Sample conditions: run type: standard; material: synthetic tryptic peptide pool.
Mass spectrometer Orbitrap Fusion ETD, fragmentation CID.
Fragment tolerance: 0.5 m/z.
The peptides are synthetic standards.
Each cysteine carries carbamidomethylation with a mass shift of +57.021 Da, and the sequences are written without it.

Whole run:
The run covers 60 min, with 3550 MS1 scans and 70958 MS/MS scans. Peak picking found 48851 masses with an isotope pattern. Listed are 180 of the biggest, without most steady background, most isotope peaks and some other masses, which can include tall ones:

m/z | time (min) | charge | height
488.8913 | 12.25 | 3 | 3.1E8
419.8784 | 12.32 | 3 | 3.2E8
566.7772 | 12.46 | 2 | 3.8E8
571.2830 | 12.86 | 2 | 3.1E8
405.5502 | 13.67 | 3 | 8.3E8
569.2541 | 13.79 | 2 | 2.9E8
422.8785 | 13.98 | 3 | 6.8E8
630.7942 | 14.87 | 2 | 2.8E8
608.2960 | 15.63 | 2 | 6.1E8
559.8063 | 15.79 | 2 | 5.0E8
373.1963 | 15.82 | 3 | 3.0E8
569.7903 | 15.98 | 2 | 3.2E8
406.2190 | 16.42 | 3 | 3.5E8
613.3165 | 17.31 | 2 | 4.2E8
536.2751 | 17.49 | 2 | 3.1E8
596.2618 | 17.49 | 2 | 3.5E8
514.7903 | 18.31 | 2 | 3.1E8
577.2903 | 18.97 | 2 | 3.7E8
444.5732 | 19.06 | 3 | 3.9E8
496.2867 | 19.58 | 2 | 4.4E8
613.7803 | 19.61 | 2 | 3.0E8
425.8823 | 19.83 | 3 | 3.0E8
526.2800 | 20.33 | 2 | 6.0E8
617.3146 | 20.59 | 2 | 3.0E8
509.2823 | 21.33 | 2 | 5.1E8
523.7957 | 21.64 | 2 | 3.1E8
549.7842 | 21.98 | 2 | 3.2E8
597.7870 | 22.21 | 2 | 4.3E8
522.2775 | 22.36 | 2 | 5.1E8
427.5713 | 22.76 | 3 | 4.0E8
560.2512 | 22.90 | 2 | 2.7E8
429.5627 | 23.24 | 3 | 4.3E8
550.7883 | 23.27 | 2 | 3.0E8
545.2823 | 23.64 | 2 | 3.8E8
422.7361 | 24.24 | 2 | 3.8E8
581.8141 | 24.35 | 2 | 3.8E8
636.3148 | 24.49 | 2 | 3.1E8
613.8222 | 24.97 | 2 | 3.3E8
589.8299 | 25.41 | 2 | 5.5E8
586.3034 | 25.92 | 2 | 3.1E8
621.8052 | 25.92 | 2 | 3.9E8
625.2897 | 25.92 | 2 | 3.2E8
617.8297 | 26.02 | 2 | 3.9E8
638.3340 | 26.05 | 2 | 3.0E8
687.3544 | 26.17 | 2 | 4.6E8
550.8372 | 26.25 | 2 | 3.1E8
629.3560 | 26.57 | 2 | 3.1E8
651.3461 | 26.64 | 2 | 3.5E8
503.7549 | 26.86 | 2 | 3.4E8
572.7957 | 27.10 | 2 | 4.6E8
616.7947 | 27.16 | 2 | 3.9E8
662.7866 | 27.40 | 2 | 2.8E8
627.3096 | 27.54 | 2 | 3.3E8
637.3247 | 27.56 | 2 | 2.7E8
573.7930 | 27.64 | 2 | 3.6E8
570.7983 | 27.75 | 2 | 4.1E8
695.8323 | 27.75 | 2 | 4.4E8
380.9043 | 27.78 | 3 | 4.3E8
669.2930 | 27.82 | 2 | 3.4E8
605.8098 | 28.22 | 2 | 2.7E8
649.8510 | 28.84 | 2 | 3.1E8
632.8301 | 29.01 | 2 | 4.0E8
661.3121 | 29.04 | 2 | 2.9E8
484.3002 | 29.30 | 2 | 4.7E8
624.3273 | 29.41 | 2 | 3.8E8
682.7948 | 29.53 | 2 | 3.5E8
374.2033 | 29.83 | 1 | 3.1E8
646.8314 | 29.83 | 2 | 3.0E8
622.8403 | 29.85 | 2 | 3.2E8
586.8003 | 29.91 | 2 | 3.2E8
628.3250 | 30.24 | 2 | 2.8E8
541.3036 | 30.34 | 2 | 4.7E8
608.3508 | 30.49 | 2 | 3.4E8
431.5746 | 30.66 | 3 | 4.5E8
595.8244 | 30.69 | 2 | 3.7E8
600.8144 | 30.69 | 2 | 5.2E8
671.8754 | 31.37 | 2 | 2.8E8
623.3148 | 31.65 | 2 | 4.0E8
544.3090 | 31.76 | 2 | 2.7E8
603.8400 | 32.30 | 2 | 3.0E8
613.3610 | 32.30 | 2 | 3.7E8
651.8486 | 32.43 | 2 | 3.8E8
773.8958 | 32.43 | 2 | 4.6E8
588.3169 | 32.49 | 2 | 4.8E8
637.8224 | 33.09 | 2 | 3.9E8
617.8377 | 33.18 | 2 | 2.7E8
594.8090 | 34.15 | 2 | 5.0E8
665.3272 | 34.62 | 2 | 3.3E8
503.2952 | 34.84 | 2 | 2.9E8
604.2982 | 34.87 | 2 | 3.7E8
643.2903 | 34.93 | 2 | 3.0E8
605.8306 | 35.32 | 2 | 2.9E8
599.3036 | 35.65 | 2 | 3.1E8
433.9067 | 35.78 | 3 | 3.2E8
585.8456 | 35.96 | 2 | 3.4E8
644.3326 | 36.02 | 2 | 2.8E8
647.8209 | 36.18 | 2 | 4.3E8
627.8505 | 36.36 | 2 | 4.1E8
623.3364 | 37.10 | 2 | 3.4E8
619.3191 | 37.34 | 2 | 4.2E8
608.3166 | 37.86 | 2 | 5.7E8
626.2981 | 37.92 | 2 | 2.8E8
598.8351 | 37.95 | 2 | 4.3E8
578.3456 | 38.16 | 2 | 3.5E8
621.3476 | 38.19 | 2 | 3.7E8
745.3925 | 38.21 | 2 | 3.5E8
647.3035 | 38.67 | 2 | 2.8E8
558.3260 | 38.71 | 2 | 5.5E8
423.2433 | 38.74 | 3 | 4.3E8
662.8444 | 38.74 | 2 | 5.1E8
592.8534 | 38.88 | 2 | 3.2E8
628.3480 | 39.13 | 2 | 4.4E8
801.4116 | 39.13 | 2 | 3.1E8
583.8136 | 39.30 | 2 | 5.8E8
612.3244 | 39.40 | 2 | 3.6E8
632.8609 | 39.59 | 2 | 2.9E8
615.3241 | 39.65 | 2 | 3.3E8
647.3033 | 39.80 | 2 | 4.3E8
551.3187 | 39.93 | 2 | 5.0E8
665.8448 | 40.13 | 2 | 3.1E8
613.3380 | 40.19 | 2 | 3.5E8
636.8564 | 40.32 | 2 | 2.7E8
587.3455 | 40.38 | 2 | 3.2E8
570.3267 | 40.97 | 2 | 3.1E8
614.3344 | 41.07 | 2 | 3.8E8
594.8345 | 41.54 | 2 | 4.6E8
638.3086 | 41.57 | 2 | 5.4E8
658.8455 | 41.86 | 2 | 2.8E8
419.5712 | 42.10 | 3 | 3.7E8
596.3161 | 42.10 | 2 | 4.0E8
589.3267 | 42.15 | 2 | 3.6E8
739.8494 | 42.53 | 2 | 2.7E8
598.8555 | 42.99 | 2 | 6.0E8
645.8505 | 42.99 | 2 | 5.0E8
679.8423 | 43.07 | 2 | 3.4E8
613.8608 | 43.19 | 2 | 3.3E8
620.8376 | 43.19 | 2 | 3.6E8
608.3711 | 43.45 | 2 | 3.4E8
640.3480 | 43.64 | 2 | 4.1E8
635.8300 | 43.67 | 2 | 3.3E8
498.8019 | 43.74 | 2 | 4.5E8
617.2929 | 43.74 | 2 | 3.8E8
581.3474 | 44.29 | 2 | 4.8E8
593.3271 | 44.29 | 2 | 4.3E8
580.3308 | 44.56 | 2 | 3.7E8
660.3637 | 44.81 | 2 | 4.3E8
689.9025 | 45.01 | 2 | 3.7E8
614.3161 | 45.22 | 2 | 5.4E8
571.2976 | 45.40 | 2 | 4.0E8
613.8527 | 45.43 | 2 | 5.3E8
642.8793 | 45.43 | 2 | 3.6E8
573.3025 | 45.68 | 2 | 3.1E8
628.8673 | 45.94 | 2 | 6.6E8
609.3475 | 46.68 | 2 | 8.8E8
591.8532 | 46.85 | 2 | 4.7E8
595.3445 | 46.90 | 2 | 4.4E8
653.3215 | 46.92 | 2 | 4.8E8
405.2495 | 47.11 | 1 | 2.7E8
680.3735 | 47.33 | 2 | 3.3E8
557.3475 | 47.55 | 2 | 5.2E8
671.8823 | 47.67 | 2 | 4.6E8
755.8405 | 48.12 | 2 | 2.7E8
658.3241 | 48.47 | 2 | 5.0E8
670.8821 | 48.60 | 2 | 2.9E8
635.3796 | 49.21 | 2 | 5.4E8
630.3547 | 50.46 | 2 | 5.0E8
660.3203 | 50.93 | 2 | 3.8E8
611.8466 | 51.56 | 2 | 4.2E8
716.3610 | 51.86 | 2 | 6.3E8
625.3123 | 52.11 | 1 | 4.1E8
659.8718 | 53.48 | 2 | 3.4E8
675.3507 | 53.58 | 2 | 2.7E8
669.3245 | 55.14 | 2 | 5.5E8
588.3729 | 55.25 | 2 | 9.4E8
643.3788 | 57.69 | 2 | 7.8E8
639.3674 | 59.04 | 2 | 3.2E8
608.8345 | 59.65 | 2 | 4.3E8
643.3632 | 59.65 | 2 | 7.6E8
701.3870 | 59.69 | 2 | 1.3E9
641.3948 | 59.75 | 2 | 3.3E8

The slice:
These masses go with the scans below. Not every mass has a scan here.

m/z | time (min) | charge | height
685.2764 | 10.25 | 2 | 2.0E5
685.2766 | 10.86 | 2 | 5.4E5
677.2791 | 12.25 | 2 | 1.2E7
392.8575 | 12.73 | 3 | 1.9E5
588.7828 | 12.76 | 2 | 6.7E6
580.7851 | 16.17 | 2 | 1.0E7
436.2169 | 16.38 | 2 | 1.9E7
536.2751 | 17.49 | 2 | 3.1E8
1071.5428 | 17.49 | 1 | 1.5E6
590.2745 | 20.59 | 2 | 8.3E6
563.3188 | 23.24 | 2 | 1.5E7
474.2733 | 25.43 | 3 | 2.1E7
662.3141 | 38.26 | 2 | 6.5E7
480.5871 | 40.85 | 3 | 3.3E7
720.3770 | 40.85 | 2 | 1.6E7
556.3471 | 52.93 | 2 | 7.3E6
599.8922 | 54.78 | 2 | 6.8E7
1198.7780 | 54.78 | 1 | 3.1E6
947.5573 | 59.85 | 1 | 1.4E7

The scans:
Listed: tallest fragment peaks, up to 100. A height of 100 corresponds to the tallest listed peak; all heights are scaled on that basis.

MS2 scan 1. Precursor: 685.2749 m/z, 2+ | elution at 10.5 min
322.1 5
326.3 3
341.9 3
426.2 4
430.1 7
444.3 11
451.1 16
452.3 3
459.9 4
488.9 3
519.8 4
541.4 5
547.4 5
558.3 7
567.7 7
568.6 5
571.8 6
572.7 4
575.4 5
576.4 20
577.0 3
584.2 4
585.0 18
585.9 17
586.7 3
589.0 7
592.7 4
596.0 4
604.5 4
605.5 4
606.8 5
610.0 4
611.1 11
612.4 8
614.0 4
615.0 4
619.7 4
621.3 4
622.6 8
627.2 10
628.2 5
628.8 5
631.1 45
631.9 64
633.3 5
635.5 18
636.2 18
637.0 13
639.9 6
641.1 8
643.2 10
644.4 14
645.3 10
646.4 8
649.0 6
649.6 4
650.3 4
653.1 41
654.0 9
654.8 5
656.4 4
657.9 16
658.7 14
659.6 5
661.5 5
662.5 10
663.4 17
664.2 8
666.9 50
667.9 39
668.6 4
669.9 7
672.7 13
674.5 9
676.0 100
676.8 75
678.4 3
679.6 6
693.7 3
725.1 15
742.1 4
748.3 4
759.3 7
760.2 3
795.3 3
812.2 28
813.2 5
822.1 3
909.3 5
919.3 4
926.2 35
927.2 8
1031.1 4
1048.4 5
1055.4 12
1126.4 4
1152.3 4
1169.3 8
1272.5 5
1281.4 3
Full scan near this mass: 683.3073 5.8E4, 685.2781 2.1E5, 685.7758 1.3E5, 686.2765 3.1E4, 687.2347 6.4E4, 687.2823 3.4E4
Putative IDs:
* VTNENSNCEM(+15.99)R: 0.99
Annotated peaks: y2 322.1 | b4-H2O 426.2 | b4 444.3 | y3 451.1 | y3 isotope 452.3 | b5 558.3 | y9(2+) 585.0 | y4 611.1 | b6-H2O 627.2 | parent-H2O(2+) 676.0 | y5 725.1 | b7-NH3 742.1 | b7 759.3 | b7 isotope 760.2 | y6-NH3 795.3 | y6 812.2 | y6 isotope 813.2 | b8 919.3 | y7 926.2 | y7 isotope 927.2 | b9 1048.4 | y8 1055.4 | y9-NH3 1152.3 | y9 1169.3

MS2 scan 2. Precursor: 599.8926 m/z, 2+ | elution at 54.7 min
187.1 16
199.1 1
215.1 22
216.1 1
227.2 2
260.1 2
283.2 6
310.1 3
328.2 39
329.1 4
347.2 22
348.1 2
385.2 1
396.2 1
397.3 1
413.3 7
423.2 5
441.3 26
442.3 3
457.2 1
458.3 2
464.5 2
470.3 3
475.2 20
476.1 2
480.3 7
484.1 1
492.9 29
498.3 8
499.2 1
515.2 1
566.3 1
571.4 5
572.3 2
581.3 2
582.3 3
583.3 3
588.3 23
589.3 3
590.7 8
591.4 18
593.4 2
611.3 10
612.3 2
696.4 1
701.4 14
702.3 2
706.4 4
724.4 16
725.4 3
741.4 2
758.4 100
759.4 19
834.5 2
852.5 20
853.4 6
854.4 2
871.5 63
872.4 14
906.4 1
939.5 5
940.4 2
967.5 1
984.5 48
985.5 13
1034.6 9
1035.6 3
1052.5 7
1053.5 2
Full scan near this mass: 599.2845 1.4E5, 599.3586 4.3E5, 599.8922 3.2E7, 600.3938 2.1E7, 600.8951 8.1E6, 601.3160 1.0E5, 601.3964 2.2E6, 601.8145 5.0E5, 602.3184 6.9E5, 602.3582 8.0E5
Putative IDs:
* TLILGLIQSIK: 0.99
Annotated peaks: a2 187.1 | b2 215.1 | y2 260.1 | b3-H2O 310.1 | b3 328.2 | y3 347.2 | a4 413.3 | b4-H2O 423.2 | b4 441.3 | b4 isotope 442.3 | y4 475.2 | y4 isotope 476.1 | b5-H2O 480.3 | y9(2+) 492.9 | b5 498.3 | b5 isotope 499.2 | y5 588.3 | y5 isotope 589.3 | b6 611.3 | b6 isotope 612.3 | y6 701.4 | y6 isotope 702.3 | b7-H2O 706.4 | b7 724.4 | b7 isotope 725.4 | y7-NH3 741.4 | y7 758.4 | y7 isotope 759.4 | b8-H2O 834.5 | b8 852.5 | y8 871.5 | y8 isotope 872.4 | b9 939.5 | b9 isotope 940.4 | y9 984.5 | y9 isotope 985.5 | b10-H2O 1034.6 | b10 1052.5 | b10 isotope 1053.5

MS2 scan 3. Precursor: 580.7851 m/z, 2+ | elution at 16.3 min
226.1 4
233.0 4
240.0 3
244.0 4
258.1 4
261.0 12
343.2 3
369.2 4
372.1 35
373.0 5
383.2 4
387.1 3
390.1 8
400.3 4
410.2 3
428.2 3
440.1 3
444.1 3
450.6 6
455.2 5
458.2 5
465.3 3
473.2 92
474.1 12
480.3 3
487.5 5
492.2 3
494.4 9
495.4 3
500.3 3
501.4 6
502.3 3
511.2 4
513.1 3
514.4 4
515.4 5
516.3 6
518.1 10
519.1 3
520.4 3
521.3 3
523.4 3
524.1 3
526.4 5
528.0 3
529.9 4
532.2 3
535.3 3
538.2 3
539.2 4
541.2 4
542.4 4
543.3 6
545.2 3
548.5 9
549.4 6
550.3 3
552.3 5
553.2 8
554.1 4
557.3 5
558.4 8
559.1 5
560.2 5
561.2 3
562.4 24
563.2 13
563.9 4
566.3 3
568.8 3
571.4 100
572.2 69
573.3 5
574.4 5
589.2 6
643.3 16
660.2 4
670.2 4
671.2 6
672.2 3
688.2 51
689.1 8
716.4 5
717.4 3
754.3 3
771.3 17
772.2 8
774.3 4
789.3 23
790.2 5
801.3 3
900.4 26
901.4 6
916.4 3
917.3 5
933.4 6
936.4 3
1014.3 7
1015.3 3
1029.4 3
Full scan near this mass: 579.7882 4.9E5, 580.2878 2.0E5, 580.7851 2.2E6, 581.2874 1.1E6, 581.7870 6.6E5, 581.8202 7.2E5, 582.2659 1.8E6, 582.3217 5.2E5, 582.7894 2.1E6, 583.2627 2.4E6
Putative IDs:
* MEEQAVTPQK: 0.99
Annotated peaks: y2-NH3 258.1 | b2 261.0 | y3 or b3-H2O 372.1 | b3 390.1 | y4-H2O 455.2 | y4 473.2 | y4 isotope 474.1 | b4 518.1 | b4 isotope 519.1 | parent-H2O(2+) 571.4 | b5 589.2 | y6 643.3 | b6-H2O 670.2 | b6-NH3 671.2 | b6-NH3 isotope 672.2 | b6 688.2 | b6 isotope 689.1 | y7-NH3 754.3 | y7 or b7-H2O 771.3 | b7 789.3 | b7 isotope 790.2 | y8 900.4 | y8 isotope 901.4 | b9 1014.3 | b9 isotope 1015.3 | y9 1029.4

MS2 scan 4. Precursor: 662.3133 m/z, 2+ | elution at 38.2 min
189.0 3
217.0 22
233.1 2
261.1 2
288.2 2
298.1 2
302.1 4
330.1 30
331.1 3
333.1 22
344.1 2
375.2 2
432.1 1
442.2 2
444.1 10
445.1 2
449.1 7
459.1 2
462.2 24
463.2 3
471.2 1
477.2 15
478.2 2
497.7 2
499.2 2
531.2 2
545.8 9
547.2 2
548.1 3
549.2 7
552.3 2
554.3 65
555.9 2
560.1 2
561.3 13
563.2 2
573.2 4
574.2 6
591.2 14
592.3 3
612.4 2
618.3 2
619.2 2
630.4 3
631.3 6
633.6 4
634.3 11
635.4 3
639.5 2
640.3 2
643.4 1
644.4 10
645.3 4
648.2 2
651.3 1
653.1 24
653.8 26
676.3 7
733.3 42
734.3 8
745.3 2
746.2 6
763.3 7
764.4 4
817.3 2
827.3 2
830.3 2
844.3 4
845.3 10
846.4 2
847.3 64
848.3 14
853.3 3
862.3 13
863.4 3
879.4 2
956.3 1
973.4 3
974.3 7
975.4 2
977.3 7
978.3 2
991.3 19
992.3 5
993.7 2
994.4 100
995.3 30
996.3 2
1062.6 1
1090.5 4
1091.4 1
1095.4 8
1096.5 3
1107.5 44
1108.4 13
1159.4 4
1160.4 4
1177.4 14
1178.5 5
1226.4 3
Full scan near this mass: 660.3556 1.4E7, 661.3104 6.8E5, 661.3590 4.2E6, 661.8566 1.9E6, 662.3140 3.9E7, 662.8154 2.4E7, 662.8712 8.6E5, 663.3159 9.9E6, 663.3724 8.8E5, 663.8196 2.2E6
Putative IDs:
* SEIFNGDVEWK: 0.99
Annotated peaks: a2 189.0 | b2 217.0 | a3 302.1 | b3 330.1 | y2 333.1 | y3-H2O 444.1 | a4 449.1 | b4-H2O 459.1 | y3 462.2 | y3 isotope 463.2 | b4 477.2 | b4 isotope 478.2 | y9(2+) 554.3 | y4 561.3 | b5-H2O 573.2 | b5-NH3 574.2 | b5 591.2 | b5 isotope 592.3 | b6 648.2 | parent-H2O(2+) 653.1 | y5 676.3 | y6 733.3 | y6 isotope 734.3 | b7-NH3 746.2 | b7 763.3 | b7 isotope 764.4 | y7-NH3 830.3 | b8-H2O 844.3 | b8-NH3 845.3 | b8-NH3 isotope 846.4 | y7 847.3 | y7 isotope 848.3 | b8 862.3 | b8 isotope 863.4 | b9-H2O 973.4 | b9-NH3 974.3 | b9-NH3 isotope 975.4 | y8-NH3 977.3 | y8-NH3 isotope 978.3 | b9 991.3 | b9 isotope 992.3 | y8 994.4 | y8 isotope 995.3 | y9-NH3 1090.5 | y9-NH3 isotope 1091.4 | y9 1107.5 | y9 isotope 1108.4 | b10-H2O 1159.4 | b10-NH3 1160.4 | b10 1177.4 | b10 isotope 1178.5

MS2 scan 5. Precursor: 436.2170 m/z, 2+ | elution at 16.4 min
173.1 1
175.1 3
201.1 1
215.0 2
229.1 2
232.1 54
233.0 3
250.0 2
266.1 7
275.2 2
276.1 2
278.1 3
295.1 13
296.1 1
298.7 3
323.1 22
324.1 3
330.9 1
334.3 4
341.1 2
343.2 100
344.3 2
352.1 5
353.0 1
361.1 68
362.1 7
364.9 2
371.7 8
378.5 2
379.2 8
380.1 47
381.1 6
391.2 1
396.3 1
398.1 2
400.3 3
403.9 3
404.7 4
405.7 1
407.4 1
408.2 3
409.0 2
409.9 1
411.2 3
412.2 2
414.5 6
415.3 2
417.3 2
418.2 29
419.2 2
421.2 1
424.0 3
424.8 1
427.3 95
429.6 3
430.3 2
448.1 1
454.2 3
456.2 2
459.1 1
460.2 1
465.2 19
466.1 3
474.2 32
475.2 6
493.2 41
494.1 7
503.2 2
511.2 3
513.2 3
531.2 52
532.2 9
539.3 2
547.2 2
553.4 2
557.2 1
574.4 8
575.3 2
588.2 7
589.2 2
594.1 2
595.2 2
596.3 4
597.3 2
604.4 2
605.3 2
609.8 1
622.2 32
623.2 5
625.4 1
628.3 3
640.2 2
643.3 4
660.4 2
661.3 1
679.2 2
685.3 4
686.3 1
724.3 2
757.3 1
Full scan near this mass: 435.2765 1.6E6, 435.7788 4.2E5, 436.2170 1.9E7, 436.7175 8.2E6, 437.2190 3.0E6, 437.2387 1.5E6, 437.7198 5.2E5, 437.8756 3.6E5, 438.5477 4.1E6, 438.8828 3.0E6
Putative IDs:
* EGPGGLEGR: 0.99
Annotated peaks: y1 175.1 | y2 232.1 | y6(2+) 295.1 | b4-H2O 323.1 | b4 341.1 | y7(2+) 343.2 | y3 361.1 | y3 isotope 362.1 | y8(2+) 371.7 | b5-H2O 380.1 | b5-H2O isotope 381.1 | b5 398.1 | parent-H2O(2+) 427.3 | y4 474.2 | y4 isotope 475.2 | b6-H2O 493.2 | b6-H2O isotope 494.1 | b6 511.2 | y5-H2O 513.2 | y5 531.2 | y5 isotope 532.2 | y6 588.2 | y6 isotope 589.2 | b7-H2O 622.2 | b7-H2O isotope 623.2 | b8-H2O 679.2 | y7 685.3 | y7 isotope 686.3 | y8-H2O 724.3

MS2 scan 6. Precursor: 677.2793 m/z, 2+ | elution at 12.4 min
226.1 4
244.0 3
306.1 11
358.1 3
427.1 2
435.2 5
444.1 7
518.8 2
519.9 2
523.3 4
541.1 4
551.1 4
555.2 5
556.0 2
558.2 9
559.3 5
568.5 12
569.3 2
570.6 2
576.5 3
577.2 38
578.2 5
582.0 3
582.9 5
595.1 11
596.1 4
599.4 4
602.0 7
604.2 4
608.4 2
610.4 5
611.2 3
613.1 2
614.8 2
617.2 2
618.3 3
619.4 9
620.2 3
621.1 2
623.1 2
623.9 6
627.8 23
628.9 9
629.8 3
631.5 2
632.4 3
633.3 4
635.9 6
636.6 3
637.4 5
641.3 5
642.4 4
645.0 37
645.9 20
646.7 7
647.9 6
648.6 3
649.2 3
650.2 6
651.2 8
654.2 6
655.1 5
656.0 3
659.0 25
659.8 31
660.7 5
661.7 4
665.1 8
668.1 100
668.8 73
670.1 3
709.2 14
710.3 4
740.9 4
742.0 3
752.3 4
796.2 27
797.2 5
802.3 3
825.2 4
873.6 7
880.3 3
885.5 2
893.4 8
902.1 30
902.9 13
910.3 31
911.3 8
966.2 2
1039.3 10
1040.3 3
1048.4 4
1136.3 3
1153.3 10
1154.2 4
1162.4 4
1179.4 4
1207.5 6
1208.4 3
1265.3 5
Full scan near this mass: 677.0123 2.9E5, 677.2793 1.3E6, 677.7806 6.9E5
Relative to scan 1, this peptide measures about 15.99 Da lighter. Recurring here: that scan's b4, b5 and b9. Moved by the same mass: that scan's y2 to 306.1, y3 to 435.2, y4 to 595.1, y5 to 709.2, y6 to 796.2.
Putative IDs:
* VTNENSNCEMR: 0.99
Annotated peaks: y2 306.1 | b4-NH3 427.1 | y3 435.2 | b4 444.1 | b5-NH3 541.1 | b5 558.2 | y9(2+) 577.2 | y4 595.1 | y4 isotope 596.1 | a6 617.2 | y10(2+) 627.8 | b6 645.0 | b6 isotope 645.9 | parent-H2O(2+) 668.1 | y5 709.2 | y5 isotope 710.3 | y6 796.2 | y6 isotope 797.2 | y7 910.3 | y7 isotope 911.3 | y8 1039.3 | y8 isotope 1040.3 | b9 1048.4 | y9-NH3 1136.3 | y9 1153.3 | y9 isotope 1154.2 | b10 1179.4

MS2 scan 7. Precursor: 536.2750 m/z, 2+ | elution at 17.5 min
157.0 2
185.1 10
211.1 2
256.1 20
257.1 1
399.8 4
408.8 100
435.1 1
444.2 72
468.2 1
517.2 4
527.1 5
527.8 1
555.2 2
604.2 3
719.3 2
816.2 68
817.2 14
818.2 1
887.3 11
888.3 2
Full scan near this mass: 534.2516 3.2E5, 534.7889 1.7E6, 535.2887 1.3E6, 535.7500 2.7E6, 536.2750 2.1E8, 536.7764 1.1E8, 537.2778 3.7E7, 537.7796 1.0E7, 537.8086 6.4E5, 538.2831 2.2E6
Putative IDs:
* ALAPDSPSASR: 0.99
Annotated peaks: b2 185.1 | b3 256.1 | y8-H2O(2+) 399.8 | y8(2+) 408.8 | y9(2+) 444.2 | b5 468.2 | y5 517.2 | b6 555.2 | y6 604.2 | y8 816.2 | y8 isotope 817.2 | y9 887.3 | y9 isotope 888.3

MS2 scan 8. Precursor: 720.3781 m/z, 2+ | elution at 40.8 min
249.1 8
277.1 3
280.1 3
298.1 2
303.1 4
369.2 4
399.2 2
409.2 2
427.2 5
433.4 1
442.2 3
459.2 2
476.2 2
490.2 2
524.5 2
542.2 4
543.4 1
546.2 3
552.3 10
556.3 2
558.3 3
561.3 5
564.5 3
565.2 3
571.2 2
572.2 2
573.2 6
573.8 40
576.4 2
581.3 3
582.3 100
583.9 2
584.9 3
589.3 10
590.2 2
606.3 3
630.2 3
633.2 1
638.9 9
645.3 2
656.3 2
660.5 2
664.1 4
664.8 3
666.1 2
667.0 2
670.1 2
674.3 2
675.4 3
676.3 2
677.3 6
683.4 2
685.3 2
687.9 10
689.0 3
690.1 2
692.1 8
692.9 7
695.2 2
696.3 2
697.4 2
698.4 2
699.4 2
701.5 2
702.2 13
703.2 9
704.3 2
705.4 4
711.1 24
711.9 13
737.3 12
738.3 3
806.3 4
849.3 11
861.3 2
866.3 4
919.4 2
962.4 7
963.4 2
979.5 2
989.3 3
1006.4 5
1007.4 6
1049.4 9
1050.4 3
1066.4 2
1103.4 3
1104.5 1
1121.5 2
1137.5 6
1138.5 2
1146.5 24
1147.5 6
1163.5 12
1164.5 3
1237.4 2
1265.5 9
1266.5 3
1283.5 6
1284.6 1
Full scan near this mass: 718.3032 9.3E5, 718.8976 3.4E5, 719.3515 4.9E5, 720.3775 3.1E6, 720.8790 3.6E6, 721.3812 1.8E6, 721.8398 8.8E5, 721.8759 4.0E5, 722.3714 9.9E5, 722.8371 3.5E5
Putative IDs:
* YLPSLEMFRQR: 0.99
Annotated peaks: a2 249.1 | b2 277.1 | y2 303.1 | y5(2+) 369.2 | y3-NH3 442.2 | y3 459.2 | y7(2+) 490.2 | a5 546.2 | y9(2+) 582.3 | y4-NH3 589.3 | y4-NH3 isotope 590.2 | y4 606.3 | y10(2+) 638.9 | parent-H2O(2+) 711.1 | y5 737.3 | y5 isotope 738.3 | a7 806.3 | y6-NH3 849.3 | y6 866.3 | y7-NH3 962.4 | y8-NH3 1049.4 | y8-NH3 isotope 1050.4 | y8 1066.4 | b9 1137.5 | b9 isotope 1138.5 | y9-NH3 1146.5 | y9-NH3 isotope 1147.5 | y9 1163.5 | y9 isotope 1164.5 | b10 1265.5 | b10 isotope 1266.5

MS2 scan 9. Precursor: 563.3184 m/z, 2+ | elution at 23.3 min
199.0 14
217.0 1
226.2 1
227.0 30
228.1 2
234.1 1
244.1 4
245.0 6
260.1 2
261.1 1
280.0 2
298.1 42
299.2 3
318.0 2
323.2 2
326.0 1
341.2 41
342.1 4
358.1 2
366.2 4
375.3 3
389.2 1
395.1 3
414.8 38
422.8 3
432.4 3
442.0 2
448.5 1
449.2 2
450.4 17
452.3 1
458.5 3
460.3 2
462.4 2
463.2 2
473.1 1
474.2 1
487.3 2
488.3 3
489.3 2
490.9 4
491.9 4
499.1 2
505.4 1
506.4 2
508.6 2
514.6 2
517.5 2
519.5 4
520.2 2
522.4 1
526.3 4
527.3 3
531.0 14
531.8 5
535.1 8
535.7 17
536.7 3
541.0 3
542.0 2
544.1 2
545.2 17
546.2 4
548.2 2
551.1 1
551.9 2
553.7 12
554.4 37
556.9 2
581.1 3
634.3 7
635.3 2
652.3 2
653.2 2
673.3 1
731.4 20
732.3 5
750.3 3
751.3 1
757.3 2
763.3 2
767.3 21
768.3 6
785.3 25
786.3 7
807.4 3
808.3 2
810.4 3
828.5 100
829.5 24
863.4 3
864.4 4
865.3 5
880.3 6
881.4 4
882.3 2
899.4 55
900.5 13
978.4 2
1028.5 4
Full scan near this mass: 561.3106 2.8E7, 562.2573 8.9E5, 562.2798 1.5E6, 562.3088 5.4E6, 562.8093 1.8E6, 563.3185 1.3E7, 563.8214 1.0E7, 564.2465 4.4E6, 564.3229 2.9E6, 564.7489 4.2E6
Putative IDs:
* PEAPPPPVPPK: 0.99
Annotated peaks: a2 199.0 | b2 227.0 | y2 244.1 | b3 298.1 | y3-H2O 323.2 | y3 341.2 | y7(2+) 366.2 | b4 395.1 | y8(2+) 414.8 | y9(2+) 450.4 | y5-NH3 520.2 | parent-H2O(2+) 554.4 | y6 634.3 | y6 isotope 635.3 | y7 731.4 | y7 isotope 732.3 | b8-H2O 767.3 | b8-H2O isotope 768.3 | b8 785.3 | b8 isotope 786.3 | y8-H2O 810.4 | y8 828.5 | y8 isotope 829.5 | b9-H2O 864.4 | y9 899.4 | y9 isotope 900.5 | y10 1028.5

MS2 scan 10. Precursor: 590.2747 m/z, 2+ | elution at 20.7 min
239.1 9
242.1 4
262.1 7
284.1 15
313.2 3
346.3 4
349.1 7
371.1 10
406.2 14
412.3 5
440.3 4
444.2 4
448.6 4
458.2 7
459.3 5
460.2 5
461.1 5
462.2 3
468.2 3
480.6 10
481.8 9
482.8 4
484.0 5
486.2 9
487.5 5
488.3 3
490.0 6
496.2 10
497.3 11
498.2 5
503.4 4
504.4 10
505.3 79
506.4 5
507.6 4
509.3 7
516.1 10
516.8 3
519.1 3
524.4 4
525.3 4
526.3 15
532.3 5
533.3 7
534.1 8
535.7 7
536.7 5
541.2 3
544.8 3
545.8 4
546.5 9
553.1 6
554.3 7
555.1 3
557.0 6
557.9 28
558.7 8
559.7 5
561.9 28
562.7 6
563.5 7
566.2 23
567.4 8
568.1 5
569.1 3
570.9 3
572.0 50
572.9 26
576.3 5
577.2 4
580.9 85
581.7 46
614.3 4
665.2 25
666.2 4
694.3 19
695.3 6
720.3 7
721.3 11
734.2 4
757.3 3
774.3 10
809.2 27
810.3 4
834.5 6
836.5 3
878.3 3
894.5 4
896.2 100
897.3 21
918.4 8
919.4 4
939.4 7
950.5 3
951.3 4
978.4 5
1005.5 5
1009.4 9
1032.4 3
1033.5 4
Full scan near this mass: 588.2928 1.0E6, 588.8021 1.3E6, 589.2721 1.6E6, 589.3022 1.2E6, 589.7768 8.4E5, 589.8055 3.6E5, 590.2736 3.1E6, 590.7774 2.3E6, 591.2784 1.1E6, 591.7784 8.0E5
Putative IDs:
* GLISDQCGSSR: 0.99
Annotated peaks: y2 262.1 | b3 284.1 | y3 349.1 | b4 371.1 | y4 406.2 | b5-H2O 468.2 | b5 486.2 | y9(2+) 505.3 | y10(2+) 561.9 | y5 566.2 | y5 isotope 567.4 | parent-H2O(2+) 580.9 | b6 614.3 | y6 694.3 | y6 isotope 695.3 | b7-NH3 757.3 | b7 774.3 | y7 809.2 | y7 isotope 810.3 | y8-H2O 878.3 | y8 896.2 | y8 isotope 897.3 | b9 918.4 | b9 isotope 919.4 | b10 1005.5 | y9 1009.4

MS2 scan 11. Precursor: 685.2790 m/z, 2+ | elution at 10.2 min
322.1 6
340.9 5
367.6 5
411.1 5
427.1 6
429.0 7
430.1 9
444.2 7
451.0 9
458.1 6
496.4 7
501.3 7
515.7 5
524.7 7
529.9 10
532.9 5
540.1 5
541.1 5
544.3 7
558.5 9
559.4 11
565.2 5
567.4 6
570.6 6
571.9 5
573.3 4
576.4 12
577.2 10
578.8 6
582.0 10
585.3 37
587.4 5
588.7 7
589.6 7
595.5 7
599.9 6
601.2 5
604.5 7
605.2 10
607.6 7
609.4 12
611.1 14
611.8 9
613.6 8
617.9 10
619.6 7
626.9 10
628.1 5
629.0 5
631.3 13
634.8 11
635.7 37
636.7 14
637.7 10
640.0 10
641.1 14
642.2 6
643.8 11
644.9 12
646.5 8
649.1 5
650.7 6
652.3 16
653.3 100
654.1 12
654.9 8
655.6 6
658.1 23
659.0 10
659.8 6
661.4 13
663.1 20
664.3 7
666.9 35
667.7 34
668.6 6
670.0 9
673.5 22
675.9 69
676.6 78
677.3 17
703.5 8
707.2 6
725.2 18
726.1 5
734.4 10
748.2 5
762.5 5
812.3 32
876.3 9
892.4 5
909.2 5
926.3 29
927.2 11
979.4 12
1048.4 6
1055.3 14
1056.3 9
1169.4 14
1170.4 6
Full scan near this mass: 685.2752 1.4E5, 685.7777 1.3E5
Same precursor as scan 1 and at about the same time. The peaks in common include scan 1's y3, y4, y5, y6, y7, y8, y9 and y9(2+).
Putative IDs:
* VTNENSNCEM(+15.99)R: 0.99
Annotated peaks: y2 322.1 | b4-NH3 427.1 | b4 444.2 | y3 451.0 | b5-H2O 540.1 | y9(2+) 585.3 | y4 611.1 | y10(2+) 635.7 | parent-H2O(2+) 675.9 | y5-H2O 707.2 | y5 725.2 | y5 isotope 726.1 | y6 812.3 | y7-NH3 909.2 | y7 926.3 | y7 isotope 927.2 | b9 1048.4 | y8 1055.3 | y8 isotope 1056.3 | y9 1169.4 | y9 isotope 1170.4

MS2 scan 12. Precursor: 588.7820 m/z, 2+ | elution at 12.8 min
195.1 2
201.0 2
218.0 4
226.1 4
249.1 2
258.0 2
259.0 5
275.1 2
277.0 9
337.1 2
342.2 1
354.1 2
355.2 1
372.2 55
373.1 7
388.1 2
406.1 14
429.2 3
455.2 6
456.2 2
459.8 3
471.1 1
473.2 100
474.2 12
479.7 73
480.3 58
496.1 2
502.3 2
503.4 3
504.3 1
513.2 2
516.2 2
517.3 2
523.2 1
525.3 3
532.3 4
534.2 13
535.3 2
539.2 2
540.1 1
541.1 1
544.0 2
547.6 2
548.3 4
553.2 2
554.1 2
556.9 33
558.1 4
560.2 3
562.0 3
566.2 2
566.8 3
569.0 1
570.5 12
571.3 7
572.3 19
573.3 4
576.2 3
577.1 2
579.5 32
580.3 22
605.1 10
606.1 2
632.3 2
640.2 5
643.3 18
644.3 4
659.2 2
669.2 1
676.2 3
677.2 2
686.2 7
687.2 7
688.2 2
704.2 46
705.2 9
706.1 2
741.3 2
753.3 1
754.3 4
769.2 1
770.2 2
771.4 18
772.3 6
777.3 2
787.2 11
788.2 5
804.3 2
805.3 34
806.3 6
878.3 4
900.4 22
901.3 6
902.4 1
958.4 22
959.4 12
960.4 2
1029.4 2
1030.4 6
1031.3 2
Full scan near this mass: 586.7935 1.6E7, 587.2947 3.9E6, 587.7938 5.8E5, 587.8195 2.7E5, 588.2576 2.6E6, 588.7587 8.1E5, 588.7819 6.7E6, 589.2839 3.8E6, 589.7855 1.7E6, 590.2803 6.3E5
Compared with scan 3, the neutral mass is about 15.99 Da heavier. Recurring here: scan 3's y4, y6, y8 and y9. Moved by the same mass: scan 3's b2 to 277.0, b3 to 406.1, b4 to 534.2, b5 to 605.1, b6 to 704.2.
Putative IDs:
* M(+15.99)EEQAVTPQK: 0.99
Annotated peaks: a2 249.1 | y2-NH3 258.0 | b2-H2O 259.0 | b2 277.0 | y3-H2O 354.1 | y3 372.2 | y3 isotope 373.1 | b3 406.1 | y4-H2O 455.2 | y4 473.2 | y4 isotope 474.2 | b4 534.2 | b4 isotope 535.3 | y5 572.3 | y5 isotope 573.3 | parent-H2O(2+) 579.5 | b5 605.1 | b5 isotope 606.1 | y6 643.3 | y6 isotope 644.3 | b6-H2O 686.2 | b6 704.2 | b6 isotope 705.2 | y7-NH3 754.3 | y7 771.4 | y7 isotope 772.3 | b7-H2O 787.2 | b7 805.3 | b7 isotope 806.3 | y8 900.4 | y8 isotope 901.3 | y9 1029.4 | b9 1030.4 | b9 isotope 1031.3

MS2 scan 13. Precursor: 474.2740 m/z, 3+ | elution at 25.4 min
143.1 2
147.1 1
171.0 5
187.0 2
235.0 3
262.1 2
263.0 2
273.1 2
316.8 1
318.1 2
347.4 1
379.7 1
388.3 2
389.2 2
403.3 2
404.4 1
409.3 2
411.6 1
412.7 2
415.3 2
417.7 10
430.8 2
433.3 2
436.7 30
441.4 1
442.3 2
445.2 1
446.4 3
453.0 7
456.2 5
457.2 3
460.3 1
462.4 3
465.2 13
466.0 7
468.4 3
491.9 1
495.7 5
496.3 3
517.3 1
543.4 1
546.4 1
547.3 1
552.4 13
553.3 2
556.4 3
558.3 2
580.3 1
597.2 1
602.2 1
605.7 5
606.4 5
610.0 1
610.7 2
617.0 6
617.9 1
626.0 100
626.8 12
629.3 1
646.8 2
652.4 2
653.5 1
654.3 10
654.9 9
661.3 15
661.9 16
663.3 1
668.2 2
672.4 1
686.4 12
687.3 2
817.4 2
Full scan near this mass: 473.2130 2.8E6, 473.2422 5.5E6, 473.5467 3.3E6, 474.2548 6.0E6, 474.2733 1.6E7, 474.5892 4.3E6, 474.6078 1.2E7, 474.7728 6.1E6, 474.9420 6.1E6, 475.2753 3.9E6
Putative IDs:
* VAFLTKEDELKK: 0.99
Annotated peaks: b2 171.0 | b3 318.1 | y10(3+) 417.7 | y7-NH3(2+) or y7-H2O(2+) 436.7 | b8(2+) 453.0 | y9(2+) 552.4 | y10(2+) 626.0 | y11(2+) 661.3

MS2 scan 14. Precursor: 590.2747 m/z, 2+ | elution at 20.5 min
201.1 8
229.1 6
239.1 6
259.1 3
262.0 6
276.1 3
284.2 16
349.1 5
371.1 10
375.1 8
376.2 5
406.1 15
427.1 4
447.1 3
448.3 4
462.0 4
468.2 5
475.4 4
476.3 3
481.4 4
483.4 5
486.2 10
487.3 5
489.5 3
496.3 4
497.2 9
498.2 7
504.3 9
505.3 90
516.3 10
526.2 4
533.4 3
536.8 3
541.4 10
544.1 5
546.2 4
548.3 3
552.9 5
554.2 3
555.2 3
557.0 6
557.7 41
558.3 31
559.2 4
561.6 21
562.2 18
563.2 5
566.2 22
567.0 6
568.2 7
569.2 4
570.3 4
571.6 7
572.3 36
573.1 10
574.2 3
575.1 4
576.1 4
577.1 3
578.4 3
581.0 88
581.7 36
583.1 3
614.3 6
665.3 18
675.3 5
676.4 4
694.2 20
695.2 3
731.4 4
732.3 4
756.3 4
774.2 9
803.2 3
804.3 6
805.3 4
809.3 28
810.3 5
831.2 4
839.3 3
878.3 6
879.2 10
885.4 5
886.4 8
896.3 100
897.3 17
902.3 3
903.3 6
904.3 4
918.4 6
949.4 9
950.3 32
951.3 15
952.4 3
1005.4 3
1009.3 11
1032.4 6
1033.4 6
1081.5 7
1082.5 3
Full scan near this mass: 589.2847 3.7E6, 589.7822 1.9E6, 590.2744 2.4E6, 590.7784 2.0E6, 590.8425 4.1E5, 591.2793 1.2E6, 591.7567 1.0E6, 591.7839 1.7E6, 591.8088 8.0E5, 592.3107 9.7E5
Same precursor as scan 10 and at about the same time. The peaks in common include scan 10's y4, y5, y6, y7, y8, y9, y9(2+) and y10(2+).
Putative IDs:
* GLISDQCGSSR: 0.99
Annotated peaks: y2 262.0 | b3 284.2 | y3 349.1 | b4 371.1 | y4 406.1 | b5-H2O 468.2 | b5 486.2 | y9(2+) 505.3 | y10(2+) 561.6 | y5 566.2 | y5 isotope 567.0 | parent-H2O(2+) 581.0 | b6 614.3 | y6 694.2 | y6 isotope 695.2 | b7-H2O 756.3 | b7 774.2 | y7 809.3 | y7 isotope 810.3 | b8 831.2 | y8-H2O 878.3 | y8-NH3 879.2 | y8 896.3 | y8 isotope 897.3 | b9 918.4 | b10 1005.4 | y9 1009.3

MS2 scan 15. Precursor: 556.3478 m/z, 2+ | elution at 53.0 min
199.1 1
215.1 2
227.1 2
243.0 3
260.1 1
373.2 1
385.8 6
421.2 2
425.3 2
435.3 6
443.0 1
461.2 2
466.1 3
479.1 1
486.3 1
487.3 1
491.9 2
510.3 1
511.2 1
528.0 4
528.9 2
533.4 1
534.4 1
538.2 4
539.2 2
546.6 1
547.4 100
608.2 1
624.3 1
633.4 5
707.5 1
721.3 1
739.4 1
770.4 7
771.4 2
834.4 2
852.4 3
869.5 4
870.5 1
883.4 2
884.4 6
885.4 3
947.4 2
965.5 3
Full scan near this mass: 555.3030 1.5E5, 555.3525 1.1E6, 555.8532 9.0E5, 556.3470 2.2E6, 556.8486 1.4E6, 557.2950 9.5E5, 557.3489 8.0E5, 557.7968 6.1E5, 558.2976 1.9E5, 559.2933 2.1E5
Putative IDs:
* ELVHFLLLK: 0.99
Annotated peaks: a2 215.1 | b2 243.0 | y6(2+) 385.8 | y7(2+) 435.3 | parent-H2O(2+) 547.4 | y5 633.4 | y6 770.4 | y6 isotope 771.4 | b7-H2O 834.4 | y7 869.5 | y7 isotope 870.5 | b8-H2O 947.4 | b8 965.5

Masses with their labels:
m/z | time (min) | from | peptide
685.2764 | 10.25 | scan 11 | VTNENSNCEM(+15.99)R
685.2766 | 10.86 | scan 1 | VTNENSNCEM(+15.99)R
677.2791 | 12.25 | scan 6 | VTNENSNCEMR
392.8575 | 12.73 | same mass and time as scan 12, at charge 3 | M(+15.99)EEQAVTPQK
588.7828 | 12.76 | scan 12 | M(+15.99)EEQAVTPQK
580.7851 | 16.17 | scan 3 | MEEQAVTPQK
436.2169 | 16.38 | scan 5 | EGPGGLEGR
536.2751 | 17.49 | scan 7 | ALAPDSPSASR
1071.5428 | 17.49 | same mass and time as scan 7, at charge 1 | ALAPDSPSASR
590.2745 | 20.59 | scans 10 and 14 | GLISDQCGSSR
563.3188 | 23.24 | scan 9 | PEAPPPPVPPK
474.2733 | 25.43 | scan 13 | VAFLTKEDELKK
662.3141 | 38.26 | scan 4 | SEIFNGDVEWK
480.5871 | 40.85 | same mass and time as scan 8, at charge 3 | YLPSLEMFRQR
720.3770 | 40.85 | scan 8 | YLPSLEMFRQR
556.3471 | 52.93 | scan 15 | ELVHFLLLK
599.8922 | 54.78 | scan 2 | TLILGLIQSIK
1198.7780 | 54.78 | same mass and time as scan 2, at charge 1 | TLILGLIQSIK
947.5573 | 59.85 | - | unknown